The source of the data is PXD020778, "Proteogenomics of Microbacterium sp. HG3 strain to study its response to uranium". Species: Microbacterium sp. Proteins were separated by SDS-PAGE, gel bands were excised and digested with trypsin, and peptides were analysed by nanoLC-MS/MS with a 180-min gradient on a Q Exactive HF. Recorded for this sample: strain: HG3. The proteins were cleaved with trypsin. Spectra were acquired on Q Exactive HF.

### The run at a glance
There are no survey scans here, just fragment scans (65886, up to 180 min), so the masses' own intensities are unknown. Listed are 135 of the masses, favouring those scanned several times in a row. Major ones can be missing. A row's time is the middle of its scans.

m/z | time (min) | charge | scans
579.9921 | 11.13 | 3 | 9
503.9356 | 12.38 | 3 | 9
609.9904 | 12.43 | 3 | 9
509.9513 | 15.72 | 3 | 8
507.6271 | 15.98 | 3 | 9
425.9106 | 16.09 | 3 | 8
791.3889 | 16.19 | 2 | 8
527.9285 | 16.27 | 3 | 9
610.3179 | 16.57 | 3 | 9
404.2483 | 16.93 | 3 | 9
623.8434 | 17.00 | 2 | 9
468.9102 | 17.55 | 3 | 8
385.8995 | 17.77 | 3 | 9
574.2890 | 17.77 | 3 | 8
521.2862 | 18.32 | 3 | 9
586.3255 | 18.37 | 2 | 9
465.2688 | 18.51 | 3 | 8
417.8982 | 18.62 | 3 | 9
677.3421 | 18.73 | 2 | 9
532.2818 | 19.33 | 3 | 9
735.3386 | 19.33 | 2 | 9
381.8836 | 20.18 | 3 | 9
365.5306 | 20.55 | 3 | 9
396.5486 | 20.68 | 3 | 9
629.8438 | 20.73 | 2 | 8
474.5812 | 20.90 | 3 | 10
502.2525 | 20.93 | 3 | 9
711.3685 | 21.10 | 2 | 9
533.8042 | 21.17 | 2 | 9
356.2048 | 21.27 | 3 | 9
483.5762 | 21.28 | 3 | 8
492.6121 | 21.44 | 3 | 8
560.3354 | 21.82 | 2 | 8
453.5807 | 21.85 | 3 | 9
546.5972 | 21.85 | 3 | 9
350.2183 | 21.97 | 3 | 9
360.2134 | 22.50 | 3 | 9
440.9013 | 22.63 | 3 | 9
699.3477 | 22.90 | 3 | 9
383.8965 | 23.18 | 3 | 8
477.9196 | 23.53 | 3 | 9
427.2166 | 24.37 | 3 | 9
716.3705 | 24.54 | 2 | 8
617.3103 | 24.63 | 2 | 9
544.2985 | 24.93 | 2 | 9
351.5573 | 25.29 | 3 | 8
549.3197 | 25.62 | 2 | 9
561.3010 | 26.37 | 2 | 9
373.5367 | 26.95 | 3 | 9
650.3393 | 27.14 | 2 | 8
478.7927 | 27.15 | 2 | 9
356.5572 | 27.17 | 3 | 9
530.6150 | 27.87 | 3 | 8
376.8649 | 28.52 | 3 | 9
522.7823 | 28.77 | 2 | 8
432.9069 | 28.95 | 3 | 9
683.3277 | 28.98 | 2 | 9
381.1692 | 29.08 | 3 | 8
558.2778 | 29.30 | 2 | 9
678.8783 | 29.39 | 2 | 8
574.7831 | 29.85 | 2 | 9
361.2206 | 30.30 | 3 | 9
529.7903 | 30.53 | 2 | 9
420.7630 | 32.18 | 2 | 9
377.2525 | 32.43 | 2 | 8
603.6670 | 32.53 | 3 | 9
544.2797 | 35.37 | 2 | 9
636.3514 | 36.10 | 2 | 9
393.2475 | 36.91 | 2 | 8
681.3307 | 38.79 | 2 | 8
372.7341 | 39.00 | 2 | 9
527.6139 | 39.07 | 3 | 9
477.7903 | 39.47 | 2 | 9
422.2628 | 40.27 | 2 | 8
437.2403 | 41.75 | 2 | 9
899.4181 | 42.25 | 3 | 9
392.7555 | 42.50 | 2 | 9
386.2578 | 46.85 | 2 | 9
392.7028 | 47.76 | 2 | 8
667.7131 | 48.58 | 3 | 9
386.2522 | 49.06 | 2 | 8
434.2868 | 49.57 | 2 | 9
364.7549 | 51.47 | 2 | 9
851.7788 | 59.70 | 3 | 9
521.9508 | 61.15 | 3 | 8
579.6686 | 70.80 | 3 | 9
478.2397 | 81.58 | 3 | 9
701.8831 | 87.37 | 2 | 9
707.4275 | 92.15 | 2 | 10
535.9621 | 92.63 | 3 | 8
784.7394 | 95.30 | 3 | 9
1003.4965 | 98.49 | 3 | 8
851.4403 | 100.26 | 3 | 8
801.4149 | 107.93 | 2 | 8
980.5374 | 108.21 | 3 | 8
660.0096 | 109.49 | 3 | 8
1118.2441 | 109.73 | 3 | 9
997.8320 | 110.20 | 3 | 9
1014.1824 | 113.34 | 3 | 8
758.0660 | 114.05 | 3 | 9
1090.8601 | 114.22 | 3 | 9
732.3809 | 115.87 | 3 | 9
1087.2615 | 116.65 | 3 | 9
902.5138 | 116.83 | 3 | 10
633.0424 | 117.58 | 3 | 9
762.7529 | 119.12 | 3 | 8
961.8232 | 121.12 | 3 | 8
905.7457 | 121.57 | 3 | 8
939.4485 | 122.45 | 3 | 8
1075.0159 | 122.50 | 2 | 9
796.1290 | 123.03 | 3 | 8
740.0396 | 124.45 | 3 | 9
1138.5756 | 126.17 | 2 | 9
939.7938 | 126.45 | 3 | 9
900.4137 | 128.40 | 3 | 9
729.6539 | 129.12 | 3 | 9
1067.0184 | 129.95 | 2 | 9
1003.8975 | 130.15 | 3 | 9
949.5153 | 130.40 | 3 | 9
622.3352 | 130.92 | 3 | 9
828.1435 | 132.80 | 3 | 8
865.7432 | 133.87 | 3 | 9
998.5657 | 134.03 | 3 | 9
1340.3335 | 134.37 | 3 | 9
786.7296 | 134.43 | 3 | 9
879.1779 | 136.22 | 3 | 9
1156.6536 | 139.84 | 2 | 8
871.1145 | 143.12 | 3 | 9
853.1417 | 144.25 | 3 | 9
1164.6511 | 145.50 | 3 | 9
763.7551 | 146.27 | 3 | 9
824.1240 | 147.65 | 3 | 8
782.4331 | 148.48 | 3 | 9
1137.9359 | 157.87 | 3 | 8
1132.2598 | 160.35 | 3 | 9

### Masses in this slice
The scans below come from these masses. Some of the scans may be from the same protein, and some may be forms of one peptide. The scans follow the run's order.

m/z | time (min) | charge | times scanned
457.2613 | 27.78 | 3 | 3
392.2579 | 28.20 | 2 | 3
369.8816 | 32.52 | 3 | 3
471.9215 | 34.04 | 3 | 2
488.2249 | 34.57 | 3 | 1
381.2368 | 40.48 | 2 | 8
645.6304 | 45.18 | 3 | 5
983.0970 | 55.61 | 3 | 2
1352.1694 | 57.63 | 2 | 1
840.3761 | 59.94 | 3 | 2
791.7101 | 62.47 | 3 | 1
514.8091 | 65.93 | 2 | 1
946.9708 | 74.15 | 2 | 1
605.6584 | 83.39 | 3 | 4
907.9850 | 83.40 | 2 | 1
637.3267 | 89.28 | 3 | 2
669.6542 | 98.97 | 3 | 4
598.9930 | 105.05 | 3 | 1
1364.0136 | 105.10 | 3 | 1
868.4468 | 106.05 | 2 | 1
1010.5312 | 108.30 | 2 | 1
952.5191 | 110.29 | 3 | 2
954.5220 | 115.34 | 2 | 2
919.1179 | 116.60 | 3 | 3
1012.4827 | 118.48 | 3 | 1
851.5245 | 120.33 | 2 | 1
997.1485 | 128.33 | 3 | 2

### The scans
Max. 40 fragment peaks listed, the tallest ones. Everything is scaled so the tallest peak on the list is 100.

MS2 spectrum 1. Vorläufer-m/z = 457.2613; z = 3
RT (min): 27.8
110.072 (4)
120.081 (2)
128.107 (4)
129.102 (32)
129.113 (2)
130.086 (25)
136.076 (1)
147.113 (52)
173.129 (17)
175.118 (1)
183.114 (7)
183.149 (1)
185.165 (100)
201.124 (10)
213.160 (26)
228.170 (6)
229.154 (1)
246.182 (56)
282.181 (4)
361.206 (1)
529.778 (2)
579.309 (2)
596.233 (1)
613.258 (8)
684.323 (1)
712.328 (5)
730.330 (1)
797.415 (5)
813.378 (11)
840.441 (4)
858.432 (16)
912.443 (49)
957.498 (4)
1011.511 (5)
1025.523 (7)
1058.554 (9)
Fragment ions:
- y1, 147.113
- y2, 246.182
- y3, 361.206
- y7, 858.432
- y8, 957.498
- y9, 1058.554
- y9++, 529.778
- y10++, 579.309
- b2, 213.160
- y1-H2O, 129.102
- y1-NH3, 130.086
- y2-H2O, 228.170
- y2-NH3, 229.154
- a2, 185.165
- int VT-CO, 173.129
- int VT-H2O, 183.114
- int VT, 201.124
- int PREDD, 613.258
- int PREDDV, 712.328
- immonium R, 129.113
Shortlist:
- VIVTVPREDDVK (0.50)
- VLVTVPREDDVK (0.50)
I/L variants: identical fragment masses.
Protein: Phosphoribosylformylglycinamidine synthase subunit PurL (purL, A0AAJ5VBL7, Microbacterium maritypicum)

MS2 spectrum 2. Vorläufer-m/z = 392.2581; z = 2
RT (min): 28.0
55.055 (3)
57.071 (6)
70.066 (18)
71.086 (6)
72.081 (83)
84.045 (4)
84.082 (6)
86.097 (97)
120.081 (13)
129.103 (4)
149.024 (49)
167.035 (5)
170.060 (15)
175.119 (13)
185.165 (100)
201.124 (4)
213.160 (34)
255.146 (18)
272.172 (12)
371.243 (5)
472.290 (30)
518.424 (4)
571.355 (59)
Fragment ions:
- y1, 175.119
- y2, 272.172
- y3, 371.243
- y4, 472.290
- y5, 571.355
- b2, 213.160
- y2-NH3, 255.146
- a2, 185.165
- int VT, 201.124
- immonium P, 70.066
- immonium V, 72.081
- immonium L/I, 86.097
Shortlist:
- VIVTVPR (0.50)
- VLVTVPR (0.50)
I/L variants: identical fragment masses.
Protein: Phosphoribosylformylglycinamidine synthase subunit PurL (purL, A0AAJ5VBL7, Microbacterium maritypicum)

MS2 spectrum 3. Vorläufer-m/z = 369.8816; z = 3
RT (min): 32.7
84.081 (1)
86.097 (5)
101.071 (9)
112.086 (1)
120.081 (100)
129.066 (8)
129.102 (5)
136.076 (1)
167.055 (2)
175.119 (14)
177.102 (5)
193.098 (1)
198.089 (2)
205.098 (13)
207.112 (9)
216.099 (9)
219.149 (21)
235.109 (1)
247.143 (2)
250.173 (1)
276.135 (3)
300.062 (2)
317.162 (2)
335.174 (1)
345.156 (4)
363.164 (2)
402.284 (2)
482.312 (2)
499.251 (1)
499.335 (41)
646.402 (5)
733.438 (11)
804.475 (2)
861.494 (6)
Fragment ions:
- y1, 175.119
- y3, 402.284
- y4, 499.335
- y4++, 250.173
- y5, 646.402
- y6, 733.438
- y7, 804.475
- y8, 861.494
- b2, 247.143
- y4-NH3, 482.312
- a2, 219.149
- int GA-CO, 101.071
- int GA, 129.066
- int FG-CO, 177.102
- int GAS-H2O, 198.089
- int FG, 205.098
- int SF-CO, 207.112
- int GAS, 216.099
- int SF, 235.109
- int FGA, 276.135
- int FGAS, 363.164
- immonium K-NH3, 84.081
- immonium R-NH3, 112.086
- immonium F, 120.081
Shortlist:
- VFGASFPVKR (0.99)
Protein: DUF262 domain-containing protein (PWF71_07480, A0AAJ5VE26, Microbacterium maritypicum)

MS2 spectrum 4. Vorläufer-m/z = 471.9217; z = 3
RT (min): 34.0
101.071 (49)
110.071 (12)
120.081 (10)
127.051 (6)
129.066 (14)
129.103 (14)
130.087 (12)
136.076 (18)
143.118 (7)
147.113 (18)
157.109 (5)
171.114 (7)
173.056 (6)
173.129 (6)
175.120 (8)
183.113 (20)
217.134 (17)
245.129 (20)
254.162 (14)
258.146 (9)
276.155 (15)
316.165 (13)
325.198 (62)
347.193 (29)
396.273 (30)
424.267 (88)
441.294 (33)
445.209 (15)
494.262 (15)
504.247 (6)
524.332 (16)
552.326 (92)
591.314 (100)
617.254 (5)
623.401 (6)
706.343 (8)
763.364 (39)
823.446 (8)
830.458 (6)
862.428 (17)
Fragment ions:
- y1, 147.113
- y2, 276.155
- y3, 347.193
- y4, 494.262
- y5, 591.314
- y6, 706.343
- y7, 763.364
- y8, 862.428
- b2, 254.162
- b3, 325.198
- b4, 424.267
- b5, 552.326
- b8, 823.446
- y1-H2O, 129.103
- y1-NH3, 130.087
- y2-H2O, 258.146
- a4, 396.273
- a5, 524.332
- int AV-CO, 143.118
- int AV, 171.114
- int GD, 173.056
- int PF-CO, 217.134
- int PF, 245.129
- int PFA, 316.165
- int PFAE, 445.209
- immonium Q, 101.071
- immonium F, 120.081
Shortlist:
- RPAVQVGDPFAEK (0.99)
Protein: Phosphoribosylformylglycinamidine synthase subunit PurL (purL, A0AAJ5VBL7, Microbacterium maritypicum)

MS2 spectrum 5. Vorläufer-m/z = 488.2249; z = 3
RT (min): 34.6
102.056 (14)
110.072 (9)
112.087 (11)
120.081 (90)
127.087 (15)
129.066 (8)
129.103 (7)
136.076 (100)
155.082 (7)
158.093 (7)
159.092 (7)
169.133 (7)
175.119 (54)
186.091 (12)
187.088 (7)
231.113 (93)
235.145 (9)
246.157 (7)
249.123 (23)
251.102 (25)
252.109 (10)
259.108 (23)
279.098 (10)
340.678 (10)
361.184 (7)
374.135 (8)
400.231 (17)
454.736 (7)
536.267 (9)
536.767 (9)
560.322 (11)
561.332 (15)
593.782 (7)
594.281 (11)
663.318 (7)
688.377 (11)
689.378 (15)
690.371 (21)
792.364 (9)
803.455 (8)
Fragment ions:
- y1, 175.119
- y3, 361.184
- y5++, 340.678
- y7++, 454.736
- y8++, 536.267
- y9++, 593.782
- y1-NH3, 158.093
- y5-NH3, 663.318
- y6-NH3, 792.364
- b2-H2O, 259.108
- b3-H2O, 374.135
- a1, 102.056
- a2, 249.123
- int DY-CO, 251.102
- int DY, 279.098
- immonium R-NH3, 112.087
- immonium F, 120.081
- immonium Y, 136.076
- y8++ isotope, 536.767
Shortlist:
- EFDYVEYRGER (0.99)
Protein: DUF262 domain-containing protein (PWF71_07480, A0AAJ5VE26, Microbacterium maritypicum)

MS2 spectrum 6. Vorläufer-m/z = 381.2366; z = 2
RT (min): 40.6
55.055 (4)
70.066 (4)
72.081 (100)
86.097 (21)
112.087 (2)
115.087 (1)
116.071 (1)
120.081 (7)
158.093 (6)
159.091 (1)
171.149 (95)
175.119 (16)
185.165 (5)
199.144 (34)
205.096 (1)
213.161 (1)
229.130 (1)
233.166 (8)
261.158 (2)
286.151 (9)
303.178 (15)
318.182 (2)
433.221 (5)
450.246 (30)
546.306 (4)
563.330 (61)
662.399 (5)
Fragment ions:
- y1, 175.119
- y3, 303.178
- y4, 450.246
- y5, 563.330
- y6, 662.399
- b2, 199.144
- y1-NH3, 158.093
- y2-NH3, 229.130
- y3-NH3, 286.151
- y4-NH3, 433.221
- y5-NH3, 546.306
- a2, 171.149
- int VL-CO, 185.165
- int FG, 205.096
- int VL, 213.161
- int LF-CO, 233.166
- int LF, 261.158
- int LFG, 318.182
- immonium V, 72.081
- immonium L/I, 86.097
- immonium R-NH3, 112.087
- immonium F, 120.081
Shortlist:
- VVLFGAR (0.99)
Protein: Phosphoribosylformylglycinamidine synthase subunit PurL (purL, A0AAJ5VBL7, Microbacterium maritypicum)

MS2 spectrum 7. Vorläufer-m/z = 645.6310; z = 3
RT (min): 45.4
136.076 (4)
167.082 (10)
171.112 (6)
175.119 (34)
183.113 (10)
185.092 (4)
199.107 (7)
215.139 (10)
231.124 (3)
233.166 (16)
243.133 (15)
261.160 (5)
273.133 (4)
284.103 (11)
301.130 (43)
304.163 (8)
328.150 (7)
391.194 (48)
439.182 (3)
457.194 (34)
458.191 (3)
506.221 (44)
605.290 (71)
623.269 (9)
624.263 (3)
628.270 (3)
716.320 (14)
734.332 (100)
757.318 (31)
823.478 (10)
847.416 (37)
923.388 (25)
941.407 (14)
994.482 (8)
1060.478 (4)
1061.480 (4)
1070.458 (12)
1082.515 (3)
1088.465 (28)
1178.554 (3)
Fragment ions:
- y1, 175.119
- y2, 304.163
- y3, 391.194
- y4, 506.221
- y5, 605.290
- y6, 734.332
- y7, 847.416
- y8, 994.482
- b2, 301.130
- b5, 628.270
- b6, 757.318
- b8, 941.407
- b9, 1088.465
- y6-H2O, 716.320
- b8-H2O, 923.388
- b9-H2O, 1070.458
- a2, 273.133
- a9, 1060.478
- int PS-H2O, 167.082
- int PT-CO, 171.112
- int PS, 185.092
- int PT, 199.107
- int IE-CO, 215.139
- int FI-CO, 233.166
- int IE, 243.133
- int FI, 261.160
- int PTE, 328.150
- int PTEE, 457.194
- immonium Y, 136.076
- a9 isotope, 1061.480
Shortlist:
- YHPTEEPSFIEVDSER (0.99)
Protein: Small ribosomal subunit protein bS16 (rpsP, A0A147EV91, Microbacterium testaceum)

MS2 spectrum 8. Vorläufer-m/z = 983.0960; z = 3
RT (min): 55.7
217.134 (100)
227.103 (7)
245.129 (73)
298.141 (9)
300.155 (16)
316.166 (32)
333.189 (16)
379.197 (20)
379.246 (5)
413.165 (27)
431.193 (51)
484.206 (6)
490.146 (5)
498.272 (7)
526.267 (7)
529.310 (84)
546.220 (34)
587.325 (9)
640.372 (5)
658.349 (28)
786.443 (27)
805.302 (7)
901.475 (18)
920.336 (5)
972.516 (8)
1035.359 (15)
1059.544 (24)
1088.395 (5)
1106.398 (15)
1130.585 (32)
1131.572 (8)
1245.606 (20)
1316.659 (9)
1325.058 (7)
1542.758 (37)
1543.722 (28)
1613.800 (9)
Fragment ions:
- y3, 333.189
- y5, 529.310
- y6, 658.349
- y7, 786.443
- y8, 901.475
- y9, 972.516
- y10, 1059.544
- y11, 1130.585
- y12, 1245.606
- y13, 1316.659
- y15, 1542.758
- y16, 1613.800
- b3, 300.155
- y3-NH3, 316.166
- b4-H2O, 379.197
- b5-H2O, 526.267
- int PF-CO, 217.134
- int PE, 227.103
- int PF, 245.129
- int APE, 298.141
- int DAPE, 413.165
- int PFAD, 431.193
- int PEADA, 484.206
- int PFADD, 546.220
Shortlist:
- EGLPFADDSGDDDAPEADASADKEPVSAR (0.90)

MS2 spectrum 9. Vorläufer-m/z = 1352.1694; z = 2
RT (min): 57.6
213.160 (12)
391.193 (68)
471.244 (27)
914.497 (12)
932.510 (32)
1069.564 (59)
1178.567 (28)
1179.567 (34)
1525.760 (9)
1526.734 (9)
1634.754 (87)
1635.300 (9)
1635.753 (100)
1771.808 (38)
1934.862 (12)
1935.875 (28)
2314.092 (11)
Against scan 7, this peptide measures about 768.45 Da heavier. The peaks in common include that scan's y3. Moved by the same mass: scan 7's b2 to 1069.564 (b9 here), b6 to 1525.760 (b13 here).
Fragment ions:
- y3, 391.193
- y10, 1178.567
- y14, 1634.754
- y15, 1771.808
- y16, 1934.862
- b2, 213.160
- b4, 471.244
- b8, 932.510
- b9, 1069.564
- b13, 1525.760
- b8-H2O, 914.497
- y10 isotope, 1179.567
- y14 isotope, 1635.753
Shortlist:
- VIEEIGKYHPTEEPSFIEVDSER (0.90)
Protein: Small ribosomal subunit protein bS16 (rpsP, A0A147EV91, Microbacterium testaceum)

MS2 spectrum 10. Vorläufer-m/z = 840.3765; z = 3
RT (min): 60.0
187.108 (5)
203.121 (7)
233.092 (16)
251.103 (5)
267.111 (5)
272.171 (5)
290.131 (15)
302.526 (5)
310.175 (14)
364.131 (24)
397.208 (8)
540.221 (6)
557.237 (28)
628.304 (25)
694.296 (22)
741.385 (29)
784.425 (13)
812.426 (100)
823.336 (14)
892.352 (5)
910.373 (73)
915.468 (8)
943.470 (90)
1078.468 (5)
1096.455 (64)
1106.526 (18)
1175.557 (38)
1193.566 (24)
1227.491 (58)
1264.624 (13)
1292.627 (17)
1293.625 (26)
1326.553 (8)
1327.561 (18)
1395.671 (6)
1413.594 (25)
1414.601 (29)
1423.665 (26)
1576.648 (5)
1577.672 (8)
Fragment ions:
- y2, 310.175
- y3, 397.208
- y4, 557.237
- y5, 694.296
- y6, 823.336
- y7, 910.373
- y8, 1096.455
- y9, 1227.491
- y10, 1326.553
- y11, 1413.594
- y12, 1576.648
- b6, 628.304
- b7, 741.385
- b8, 812.426
- b9, 943.470
- b10, 1106.526
- b11, 1193.566
- b12, 1292.627
- b13, 1423.665
- y7-H2O, 892.352
- b11-H2O, 1175.557
- a8, 784.425
- a9, 915.468
- a13, 1395.671
- int SV, 187.108
- int YS-H2O, 233.092
- int YS, 251.103
- int EH, 267.111
- int WSEH, 540.221
- b12 isotope, 1293.625
- y11 isotope, 1414.601
Shortlist:
- RPTSGELAMYSVMWSEHC[Carbamidomethyl]SYK (0.99)
Protein: Phosphoribosylformylglycinamidine synthase subunit PurL (purL, A0AAJ5VBL7, Microbacterium maritypicum)

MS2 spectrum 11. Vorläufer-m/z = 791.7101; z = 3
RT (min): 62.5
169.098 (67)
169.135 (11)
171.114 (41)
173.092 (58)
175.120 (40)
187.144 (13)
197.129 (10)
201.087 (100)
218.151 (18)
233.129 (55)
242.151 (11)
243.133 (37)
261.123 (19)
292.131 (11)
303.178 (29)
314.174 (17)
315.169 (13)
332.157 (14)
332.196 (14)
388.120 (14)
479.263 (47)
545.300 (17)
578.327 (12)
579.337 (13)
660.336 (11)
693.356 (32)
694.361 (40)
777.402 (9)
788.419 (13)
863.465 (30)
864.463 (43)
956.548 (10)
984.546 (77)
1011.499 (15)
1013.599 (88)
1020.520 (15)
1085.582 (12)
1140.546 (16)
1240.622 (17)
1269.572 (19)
Fragment ions:
- y1, 175.120
- y3, 303.178
- y5, 545.300
- y6, 660.336
- y7, 788.419
- y9, 984.546
- y10, 1085.582
- b2, 169.098
- b3, 332.157
Shortlist:
- APYFDGM[Oxidation]TM[Oxidation]ELTPVKDIEGAR (0.90)

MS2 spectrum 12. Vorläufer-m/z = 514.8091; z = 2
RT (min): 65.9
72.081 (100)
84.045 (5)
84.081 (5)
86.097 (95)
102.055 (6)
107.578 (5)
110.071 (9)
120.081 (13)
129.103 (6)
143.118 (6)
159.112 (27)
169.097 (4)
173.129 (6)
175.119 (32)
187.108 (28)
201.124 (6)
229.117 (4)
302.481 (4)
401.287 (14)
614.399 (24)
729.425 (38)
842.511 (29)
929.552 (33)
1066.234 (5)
Fragment ions:
- y1, 175.119
- y3, 401.287
- y5, 614.399
- y6, 729.425
- y7, 842.511
- y8, 929.552
- b2, 187.108
- b2-H2O, 169.097
- a2, 159.112
- int SL-CO, 173.129
- int SL, 201.124
- int LD, 229.117
- immonium V, 72.081
- immonium L/I, 86.097
Shortlist:
- VSLDNVLLR (0.99)
Protein: Phosphoribosylformylglycinamidine synthase subunit PurL (purL, A0AAJ5VBL7, Microbacterium maritypicum)

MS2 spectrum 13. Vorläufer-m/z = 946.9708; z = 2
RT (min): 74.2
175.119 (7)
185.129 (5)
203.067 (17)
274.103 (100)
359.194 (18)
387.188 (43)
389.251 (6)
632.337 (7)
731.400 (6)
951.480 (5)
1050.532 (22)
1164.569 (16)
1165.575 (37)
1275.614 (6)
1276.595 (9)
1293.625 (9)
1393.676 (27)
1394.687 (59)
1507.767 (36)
Fragment ions:
- y1, 175.119
- y3, 389.251
- y5, 632.337
- y6, 731.400
- y9, 1050.532
- y10, 1164.569
- y12, 1393.676
- b2, 203.067
- b3, 274.103
- b4, 387.188
- a4, 359.194
- int AI, 185.129
Shortlist:
- SDAIITQNGFDVQDTLR (0.99)
Protein: PadR family transcriptional regulator (F6W70_03185, A0AAD3X3B5, Microbacterium maritypicum)

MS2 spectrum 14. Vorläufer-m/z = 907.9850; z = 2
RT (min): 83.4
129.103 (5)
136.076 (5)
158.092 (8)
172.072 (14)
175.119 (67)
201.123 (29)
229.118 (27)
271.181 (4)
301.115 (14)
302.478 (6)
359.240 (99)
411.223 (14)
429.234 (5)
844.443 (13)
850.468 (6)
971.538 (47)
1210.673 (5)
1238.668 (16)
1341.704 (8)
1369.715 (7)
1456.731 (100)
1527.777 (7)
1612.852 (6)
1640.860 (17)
Fragment ions:
- y1, 175.119
- y3, 359.240
- y9, 971.538
- y16++, 850.468
- b2, 229.118
- b4, 429.234
- b8, 844.443
- b12, 1210.673
- b13, 1341.704
- b14, 1456.731
- b15, 1527.777
- b16, 1640.860
- y1-NH3, 158.092
- y2-NH3, 271.181
- y12-NH3, 1238.668
- y13-NH3, 1369.715
- b4-H2O, 411.223
- a2, 201.123
- a16, 1612.852
Shortlist:
- DIISMGARPVAVMDALR (0.99)
Protein: Phosphoribosylformylglycinamidine synthase subunit PurL (purL, A0AAJ5VBL7, Microbacterium maritypicum)

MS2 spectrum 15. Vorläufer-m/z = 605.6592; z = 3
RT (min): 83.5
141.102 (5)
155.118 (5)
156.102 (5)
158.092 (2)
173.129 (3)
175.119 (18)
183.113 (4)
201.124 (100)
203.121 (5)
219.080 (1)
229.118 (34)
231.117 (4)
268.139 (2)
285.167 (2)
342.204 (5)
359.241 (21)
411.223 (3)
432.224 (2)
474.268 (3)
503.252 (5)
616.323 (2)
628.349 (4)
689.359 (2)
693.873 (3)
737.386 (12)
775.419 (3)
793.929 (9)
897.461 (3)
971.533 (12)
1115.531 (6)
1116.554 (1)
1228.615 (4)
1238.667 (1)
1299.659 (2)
The same neutral mass as scan 14, in a different charge state and at about the same time. Recurring here: scan 14's b2, y1, y3 and y9.
Fragment ions:
- y1, 175.119
- y3, 359.241
- y4, 474.268
- y7, 775.419
- y9, 971.533
- y12++, 628.349
- y13++, 693.873
- y14++, 737.386
- y15++, 793.929
- b2, 229.118
- b3, 342.204
- y1-NH3, 158.092
- y12-NH3, 1238.667
- b4-H2O, 411.223
- a2, 201.124
- int VM-CO, 203.121
- int SM, 219.080
- int VM, 231.117
- int GAR, 285.167
Shortlist:
- DIISMGARPVAVMDALR (0.99)
Protein: Phosphoribosylformylglycinamidine synthase subunit PurL (purL, A0AAJ5VBL7, Microbacterium maritypicum)

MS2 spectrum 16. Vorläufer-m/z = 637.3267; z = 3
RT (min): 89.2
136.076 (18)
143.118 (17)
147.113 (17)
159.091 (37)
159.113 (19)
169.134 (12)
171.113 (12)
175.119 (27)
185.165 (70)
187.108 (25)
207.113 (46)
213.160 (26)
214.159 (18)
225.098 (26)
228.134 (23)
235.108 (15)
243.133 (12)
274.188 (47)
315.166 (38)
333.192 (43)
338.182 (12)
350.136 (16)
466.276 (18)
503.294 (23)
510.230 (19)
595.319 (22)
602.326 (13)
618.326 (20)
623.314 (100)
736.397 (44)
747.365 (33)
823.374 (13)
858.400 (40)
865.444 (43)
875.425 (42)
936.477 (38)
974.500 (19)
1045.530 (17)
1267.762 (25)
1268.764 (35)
Fragment ions:
- y1, 147.113
- y2, 333.192
- y4, 503.294
- y5, 618.326
- y6, 747.365
- y7, 875.425
- y8, 974.500
- y9, 1045.530
- b2, 225.098
- b3, 338.182
- b5, 510.230
- b6, 623.314
- b7, 736.397
- b8, 865.444
- b9, 936.477
- y7-NH3, 858.400
- a6, 595.319
- int GL-CO, 143.118
- int GL, 171.113
- int VQ, 228.134
- int IE, 243.133
- immonium W, 159.091
Shortlist:
- SHIDGLIEAVQEDGLWK (0.99)

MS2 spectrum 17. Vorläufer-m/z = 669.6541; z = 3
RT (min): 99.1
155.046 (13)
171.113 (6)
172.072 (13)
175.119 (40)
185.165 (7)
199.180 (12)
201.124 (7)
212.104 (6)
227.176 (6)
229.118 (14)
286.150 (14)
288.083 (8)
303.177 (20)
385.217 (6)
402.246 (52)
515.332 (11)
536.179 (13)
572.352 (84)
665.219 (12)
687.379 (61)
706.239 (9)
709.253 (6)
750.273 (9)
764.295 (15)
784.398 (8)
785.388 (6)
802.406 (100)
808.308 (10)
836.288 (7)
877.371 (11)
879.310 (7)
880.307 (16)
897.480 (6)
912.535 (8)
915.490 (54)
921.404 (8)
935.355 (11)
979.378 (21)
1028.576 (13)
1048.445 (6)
Fragment ions: no ion series assigned
Shortlist: none found

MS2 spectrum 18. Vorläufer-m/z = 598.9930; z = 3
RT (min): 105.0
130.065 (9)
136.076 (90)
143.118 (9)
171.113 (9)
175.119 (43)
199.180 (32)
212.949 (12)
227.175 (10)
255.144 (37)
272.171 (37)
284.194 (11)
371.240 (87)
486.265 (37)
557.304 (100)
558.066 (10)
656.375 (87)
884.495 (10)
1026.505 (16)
Fragment ions:
- y1, 175.119
- y2, 272.171
- y3, 371.240
- y4, 486.265
- y5, 557.304
- y6, 656.375
- y8, 884.495
- b2, 227.175
- b3, 284.194
- b9, 1026.505
- y2-NH3, 255.144
- a2, 199.180
- int LG-CO, 143.118
- int LG, 171.113
- immonium Y, 136.076
Shortlist:
- ILGLTSYYDIVADVPR (0.99)
Protein: GNAT family N-acetyltransferase (NMQ05_12890, A0ACD4B3J4, Microbacterium maritypicum)

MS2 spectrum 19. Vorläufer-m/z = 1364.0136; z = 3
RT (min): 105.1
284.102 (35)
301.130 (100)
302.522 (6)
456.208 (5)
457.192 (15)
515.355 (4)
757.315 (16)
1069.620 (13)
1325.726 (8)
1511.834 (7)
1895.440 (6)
Fragment ions:
- y5, 515.355
- y10, 1069.620
- y13, 1325.726
- y15, 1511.834
- b2, 301.130
- b6, 757.315
- int QPTE, 456.208
- int PTEE, 457.192
Shortlist:
- YHPTEEPSFIEVDSERAQYWLSVGAQPTEQVAAILK as its M+1 isotope (0.50)
- YHPTEEPSFIEVDSERAQ[Deamidated]YWLSVGAQPTEQVAAILK (0.10)
The extra dalton could be deamidation or an isotope peak.
Protein: Small ribosomal subunit protein bS16 (rpsP, A0A147EV91, Microbacterium testaceum), if the peptide is right

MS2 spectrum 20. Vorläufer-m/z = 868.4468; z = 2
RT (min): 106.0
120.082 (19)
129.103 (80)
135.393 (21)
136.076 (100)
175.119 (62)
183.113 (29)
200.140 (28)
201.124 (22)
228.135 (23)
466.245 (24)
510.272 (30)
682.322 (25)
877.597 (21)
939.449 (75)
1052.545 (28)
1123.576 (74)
Fragment ions:
- y1, 175.119
- y4, 510.272
- y6, 682.322
- y9, 939.449
- y10, 1052.545
- y11, 1123.576
- a2, 129.103
- int LS-H2O, 183.113
- int LS, 201.124
- int GIG, 228.135
- immonium Y, 136.076
Shortlist:
- GVDDLLALSGIGDYTAR (0.90)

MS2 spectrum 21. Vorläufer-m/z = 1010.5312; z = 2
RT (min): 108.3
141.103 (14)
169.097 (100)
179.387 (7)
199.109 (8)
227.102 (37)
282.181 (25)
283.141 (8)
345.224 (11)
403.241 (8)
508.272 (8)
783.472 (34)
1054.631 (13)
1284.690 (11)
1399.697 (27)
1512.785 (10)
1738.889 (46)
Fragment ions:
- y3, 345.224
- y7, 783.472
- y10, 1054.631
- y12, 1284.690
- y13, 1399.697
- y14, 1512.785
- y16, 1738.889
- b2, 169.097
- b3, 282.181
- b5, 508.272
- a2, 141.103
- int TP, 199.109
- int PE, 227.102
Shortlist:
- PALPEIDDDGLTPILDAVR (0.90)
Protein: DUF262 domain-containing protein (PWF71_07480, A0AAJ5VE26, Microbacterium maritypicum)

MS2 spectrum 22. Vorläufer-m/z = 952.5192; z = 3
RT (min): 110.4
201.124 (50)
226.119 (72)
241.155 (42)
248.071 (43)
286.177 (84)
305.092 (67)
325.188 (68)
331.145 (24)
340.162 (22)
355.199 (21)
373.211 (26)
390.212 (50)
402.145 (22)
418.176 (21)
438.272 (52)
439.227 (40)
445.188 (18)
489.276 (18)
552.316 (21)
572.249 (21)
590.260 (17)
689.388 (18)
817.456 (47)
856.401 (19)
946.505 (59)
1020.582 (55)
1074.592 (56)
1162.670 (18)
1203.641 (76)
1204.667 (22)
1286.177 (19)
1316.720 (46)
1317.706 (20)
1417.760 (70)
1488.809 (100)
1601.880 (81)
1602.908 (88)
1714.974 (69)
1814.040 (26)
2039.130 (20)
Fragment ions:
- y3, 390.212
- y4, 489.276
- y6, 689.388
- y7, 817.456
- y8, 946.505
- y9, 1074.592
- y10, 1203.641
- y11, 1316.720
- y12, 1417.760
- y13, 1488.809
- y14, 1601.880
- y15, 1714.974
- y16, 1814.040
- y18, 2039.130
- b3, 286.177
- b4, 373.211
- b6, 590.260
- b4-H2O, 355.199
- b6-H2O, 572.249
- int IS, 201.124
- int PQ, 226.119
- int SC[Carbamidomethyl], 248.071
- int SC[Carbamidomethyl]G, 305.092
- int INP, 325.188
- int C[Carbamidomethyl]GI, 331.145
- int NPQ, 340.162
- int ISC[Carbamidomethyl]G, 418.176
- int PQVI, 438.272
- int NPQV, 439.227
- int C[Carbamidomethyl]GIN, 445.188
Shortlist:
- TAISC[Carbamidomethyl]GINPQVILATLEKEQSLVTNR (0.99)

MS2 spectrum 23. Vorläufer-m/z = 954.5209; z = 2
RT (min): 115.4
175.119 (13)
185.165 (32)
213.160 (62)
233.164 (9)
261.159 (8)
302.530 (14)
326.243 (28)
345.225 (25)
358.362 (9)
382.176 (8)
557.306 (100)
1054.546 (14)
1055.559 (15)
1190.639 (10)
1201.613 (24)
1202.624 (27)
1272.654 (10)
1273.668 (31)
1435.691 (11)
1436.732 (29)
Fragment ions:
- y1, 175.119
- y3, 345.225
- y5, 557.306
- y10, 1054.546
- y11, 1201.613
- y12, 1272.654
- b2, 213.160
- b3, 326.243
- a2, 185.165
- int LF-CO, 233.164
- int LF, 261.159
- int FYA, 382.176
- y10 isotope, 1055.559
- y11 isotope, 1202.624
Shortlist:
- IVLFYAFTPLADPDAVR (0.99)

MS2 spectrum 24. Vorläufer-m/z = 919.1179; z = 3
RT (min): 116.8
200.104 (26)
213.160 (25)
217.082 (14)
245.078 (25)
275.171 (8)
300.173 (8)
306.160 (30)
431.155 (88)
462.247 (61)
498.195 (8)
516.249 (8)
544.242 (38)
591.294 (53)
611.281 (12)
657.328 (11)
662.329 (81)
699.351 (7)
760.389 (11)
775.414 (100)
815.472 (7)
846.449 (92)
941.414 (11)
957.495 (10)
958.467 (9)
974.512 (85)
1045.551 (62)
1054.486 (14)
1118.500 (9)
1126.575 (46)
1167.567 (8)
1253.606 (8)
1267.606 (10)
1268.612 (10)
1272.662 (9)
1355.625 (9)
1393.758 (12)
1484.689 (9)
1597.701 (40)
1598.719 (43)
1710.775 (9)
Fragment ions:
- y2, 306.160
- y4, 462.247
- y5, 591.294
- y6, 662.329
- y7, 775.414
- y8, 846.449
- y9, 974.512
- y10, 1045.551
- y13, 1272.662
- b2, 245.078
- b3, 431.155
- b4, 544.242
- b5, 657.328
- b11, 1267.606
- b15, 1597.701
- b16, 1710.775
- y9-NH3, 957.495
- b23-NH3++, 1167.567
- a2, 217.082
- a4, 516.249
- int AQ, 200.104
- int WL, 300.173
- b11 isotope, 1268.612
Shortlist:
- DEWLISSAHDLSEGGLAQALAEGVMR (0.99)
Protein: Phosphoribosylformylglycinamidine synthase subunit PurL (purL, A0AAJ5VBL7, Microbacterium maritypicum)

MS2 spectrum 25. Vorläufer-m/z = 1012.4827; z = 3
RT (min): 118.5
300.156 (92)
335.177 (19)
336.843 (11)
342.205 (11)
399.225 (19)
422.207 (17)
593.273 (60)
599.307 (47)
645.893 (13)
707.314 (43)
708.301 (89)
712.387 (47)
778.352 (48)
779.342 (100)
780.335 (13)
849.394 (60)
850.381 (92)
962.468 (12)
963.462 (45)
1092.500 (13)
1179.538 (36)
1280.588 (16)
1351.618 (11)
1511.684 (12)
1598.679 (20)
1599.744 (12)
Fragment ions:
- y3, 335.177
- y4, 422.207
- y6, 593.273
- y7, 708.301
- y8, 779.342
- y9, 850.381
- y10, 963.462
- y11, 1092.500
- y12, 1179.538
- y13, 1280.588
- y14, 1351.618
- y16, 1598.679
- b3, 300.156
- b4, 399.225
- b6, 599.307
- b7, 712.387
- int ELV, 342.205
Shortlist:
- GELVEAIQDLGAAGISC[Carbamidomethyl]ATSELAAN[Deamidated]GNSGMK (0.90)
Protein: Phosphoribosylformylglycinamidine synthase subunit PurL (purL, A0AAJ5VBL7, Microbacterium maritypicum)

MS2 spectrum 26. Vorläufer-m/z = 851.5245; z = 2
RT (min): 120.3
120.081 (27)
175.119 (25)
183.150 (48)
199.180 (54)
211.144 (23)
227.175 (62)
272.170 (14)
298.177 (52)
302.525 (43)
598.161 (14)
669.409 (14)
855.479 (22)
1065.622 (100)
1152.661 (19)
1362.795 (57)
Fragment ions:
- y1, 175.119
- y2, 272.170
- y7, 669.409
- y8, 855.479
- y10, 1065.622
- y11, 1152.661
- y13, 1362.795
- b2, 227.175
- a2, 199.180
- int LP-CO, 183.150
- int LP, 211.144
- int PLS, 298.177
Shortlist:
- LLLPLSPLWGAVAVPR (0.50)
- LLLPISPLWGAVAVPR (0.50)
I/L variants: identical fragment masses.
Protein: Integral membrane protein (PWF71_11005, A0AAJ5SHD5, Microbacterium maritypicum)

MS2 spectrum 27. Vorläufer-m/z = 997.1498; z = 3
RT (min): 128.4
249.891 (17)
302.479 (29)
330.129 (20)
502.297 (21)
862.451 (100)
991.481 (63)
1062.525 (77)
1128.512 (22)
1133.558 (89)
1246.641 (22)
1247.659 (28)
Fragment ions:
- y4, 502.297
- y9, 991.481
- y10, 1062.525
- y11, 1133.558
- y12, 1246.641
- b11, 1128.512
- int VDD, 330.129
Shortlist:
- FIMHGDGELAGWVDDVIAAEGMTADIVR as its M+1 isotope (0.90)

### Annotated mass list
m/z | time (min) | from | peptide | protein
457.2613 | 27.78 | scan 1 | VIVTVPREDDVK (I or L uncertain) | purL
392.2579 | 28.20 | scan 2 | VIVTVPR (I or L uncertain) | purL
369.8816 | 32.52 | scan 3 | VFGASFPVKR | DUF262 domain-containing protein (A0AAJ5VE26)
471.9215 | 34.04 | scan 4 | RPAVQVGDPFAEK | purL
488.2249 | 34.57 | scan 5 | EFDYVEYRGER | DUF262 domain-containing protein (A0AAJ5VE26)
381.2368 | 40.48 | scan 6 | VVLFGAR | purL
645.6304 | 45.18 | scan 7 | YHPTEEPSFIEVDSER | rpsP
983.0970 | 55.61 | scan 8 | EGLPFADDSGDDDAPEADASADKEPVSAR | -
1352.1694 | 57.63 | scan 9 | VIEEIGKYHPTEEPSFIEVDSER | rpsP
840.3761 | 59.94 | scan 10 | RPTSGELAMYSVMWSEHC[Carbamidomethyl]SYK | purL
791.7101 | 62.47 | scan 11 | APYFDGM[Oxidation]TM[Oxidation]ELTPVKDIEGAR | -
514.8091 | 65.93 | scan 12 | VSLDNVLLR | purL
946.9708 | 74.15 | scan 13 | SDAIITQNGFDVQDTLR | PadR family transcriptional regulator (A0AAD3X3B5)
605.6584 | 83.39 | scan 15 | DIISMGARPVAVMDALR | purL
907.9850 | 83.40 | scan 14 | DIISMGARPVAVMDALR | purL
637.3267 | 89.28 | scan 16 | SHIDGLIEAVQEDGLWK | -
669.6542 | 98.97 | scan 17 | unassigned | -
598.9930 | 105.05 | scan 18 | ILGLTSYYDIVADVPR | GNAT family N-acetyltransferase (A0ACD4B3J4)
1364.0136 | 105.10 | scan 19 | YHPTEEPSFIEVDSERAQYWLSVGAQPTEQVAAILK as its M+1 isotope (uncertain) | rpsP, if the peptide is right
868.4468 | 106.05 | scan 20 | GVDDLLALSGIGDYTAR | -
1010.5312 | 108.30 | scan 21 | PALPEIDDDGLTPILDAVR | DUF262 domain-containing protein (A0AAJ5VE26)
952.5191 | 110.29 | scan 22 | TAISC[Carbamidomethyl]GINPQVILATLEKEQSLVTNR | -
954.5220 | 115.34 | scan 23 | IVLFYAFTPLADPDAVR | -
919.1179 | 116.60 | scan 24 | DEWLISSAHDLSEGGLAQALAEGVMR | purL
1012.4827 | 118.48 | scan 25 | GELVEAIQDLGAAGISC[Carbamidomethyl]ATSELAAN[Deamidated]GNSGMK | purL
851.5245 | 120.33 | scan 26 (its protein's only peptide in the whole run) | LLLPLSPLWGAVAVPR (I or L uncertain) | Integral membrane protein (A0AAJ5SHD5) (rests on one peptide)
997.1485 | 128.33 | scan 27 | FIMHGDGELAGWVDDVIAAEGMTADIVR as its M+1 isotope | -

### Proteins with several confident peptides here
- Scans 1, 2, 4, 6, 10, 12, 14, 15, 24 and 25: 9 peptides of Phosphoribosylformylglycinamidine synthase subunit PurL (purL, A0AAJ5VBL7, Microbacterium maritypicum). These scans cover residues 49-69, 138-154, 227-233, 258-270, 282-321, 649-674 and 706-717 of its 776 residues.
- Scans 3, 5 and 21: 3 peptides of DUF262 domain-containing protein (PWF71_07480, A0AAJ5VE26, Microbacterium maritypicum). These scans cover residues 483-492, 536-554 and 565-575 of its 667 residues.
- Scans 7 and 9: 2 peptides of Small ribosomal subunit protein bS16 (rpsP, A0A147EV91, Microbacterium testaceum). These scans cover residues 33-55 of its 138 residues. Scan 19 may belong here too.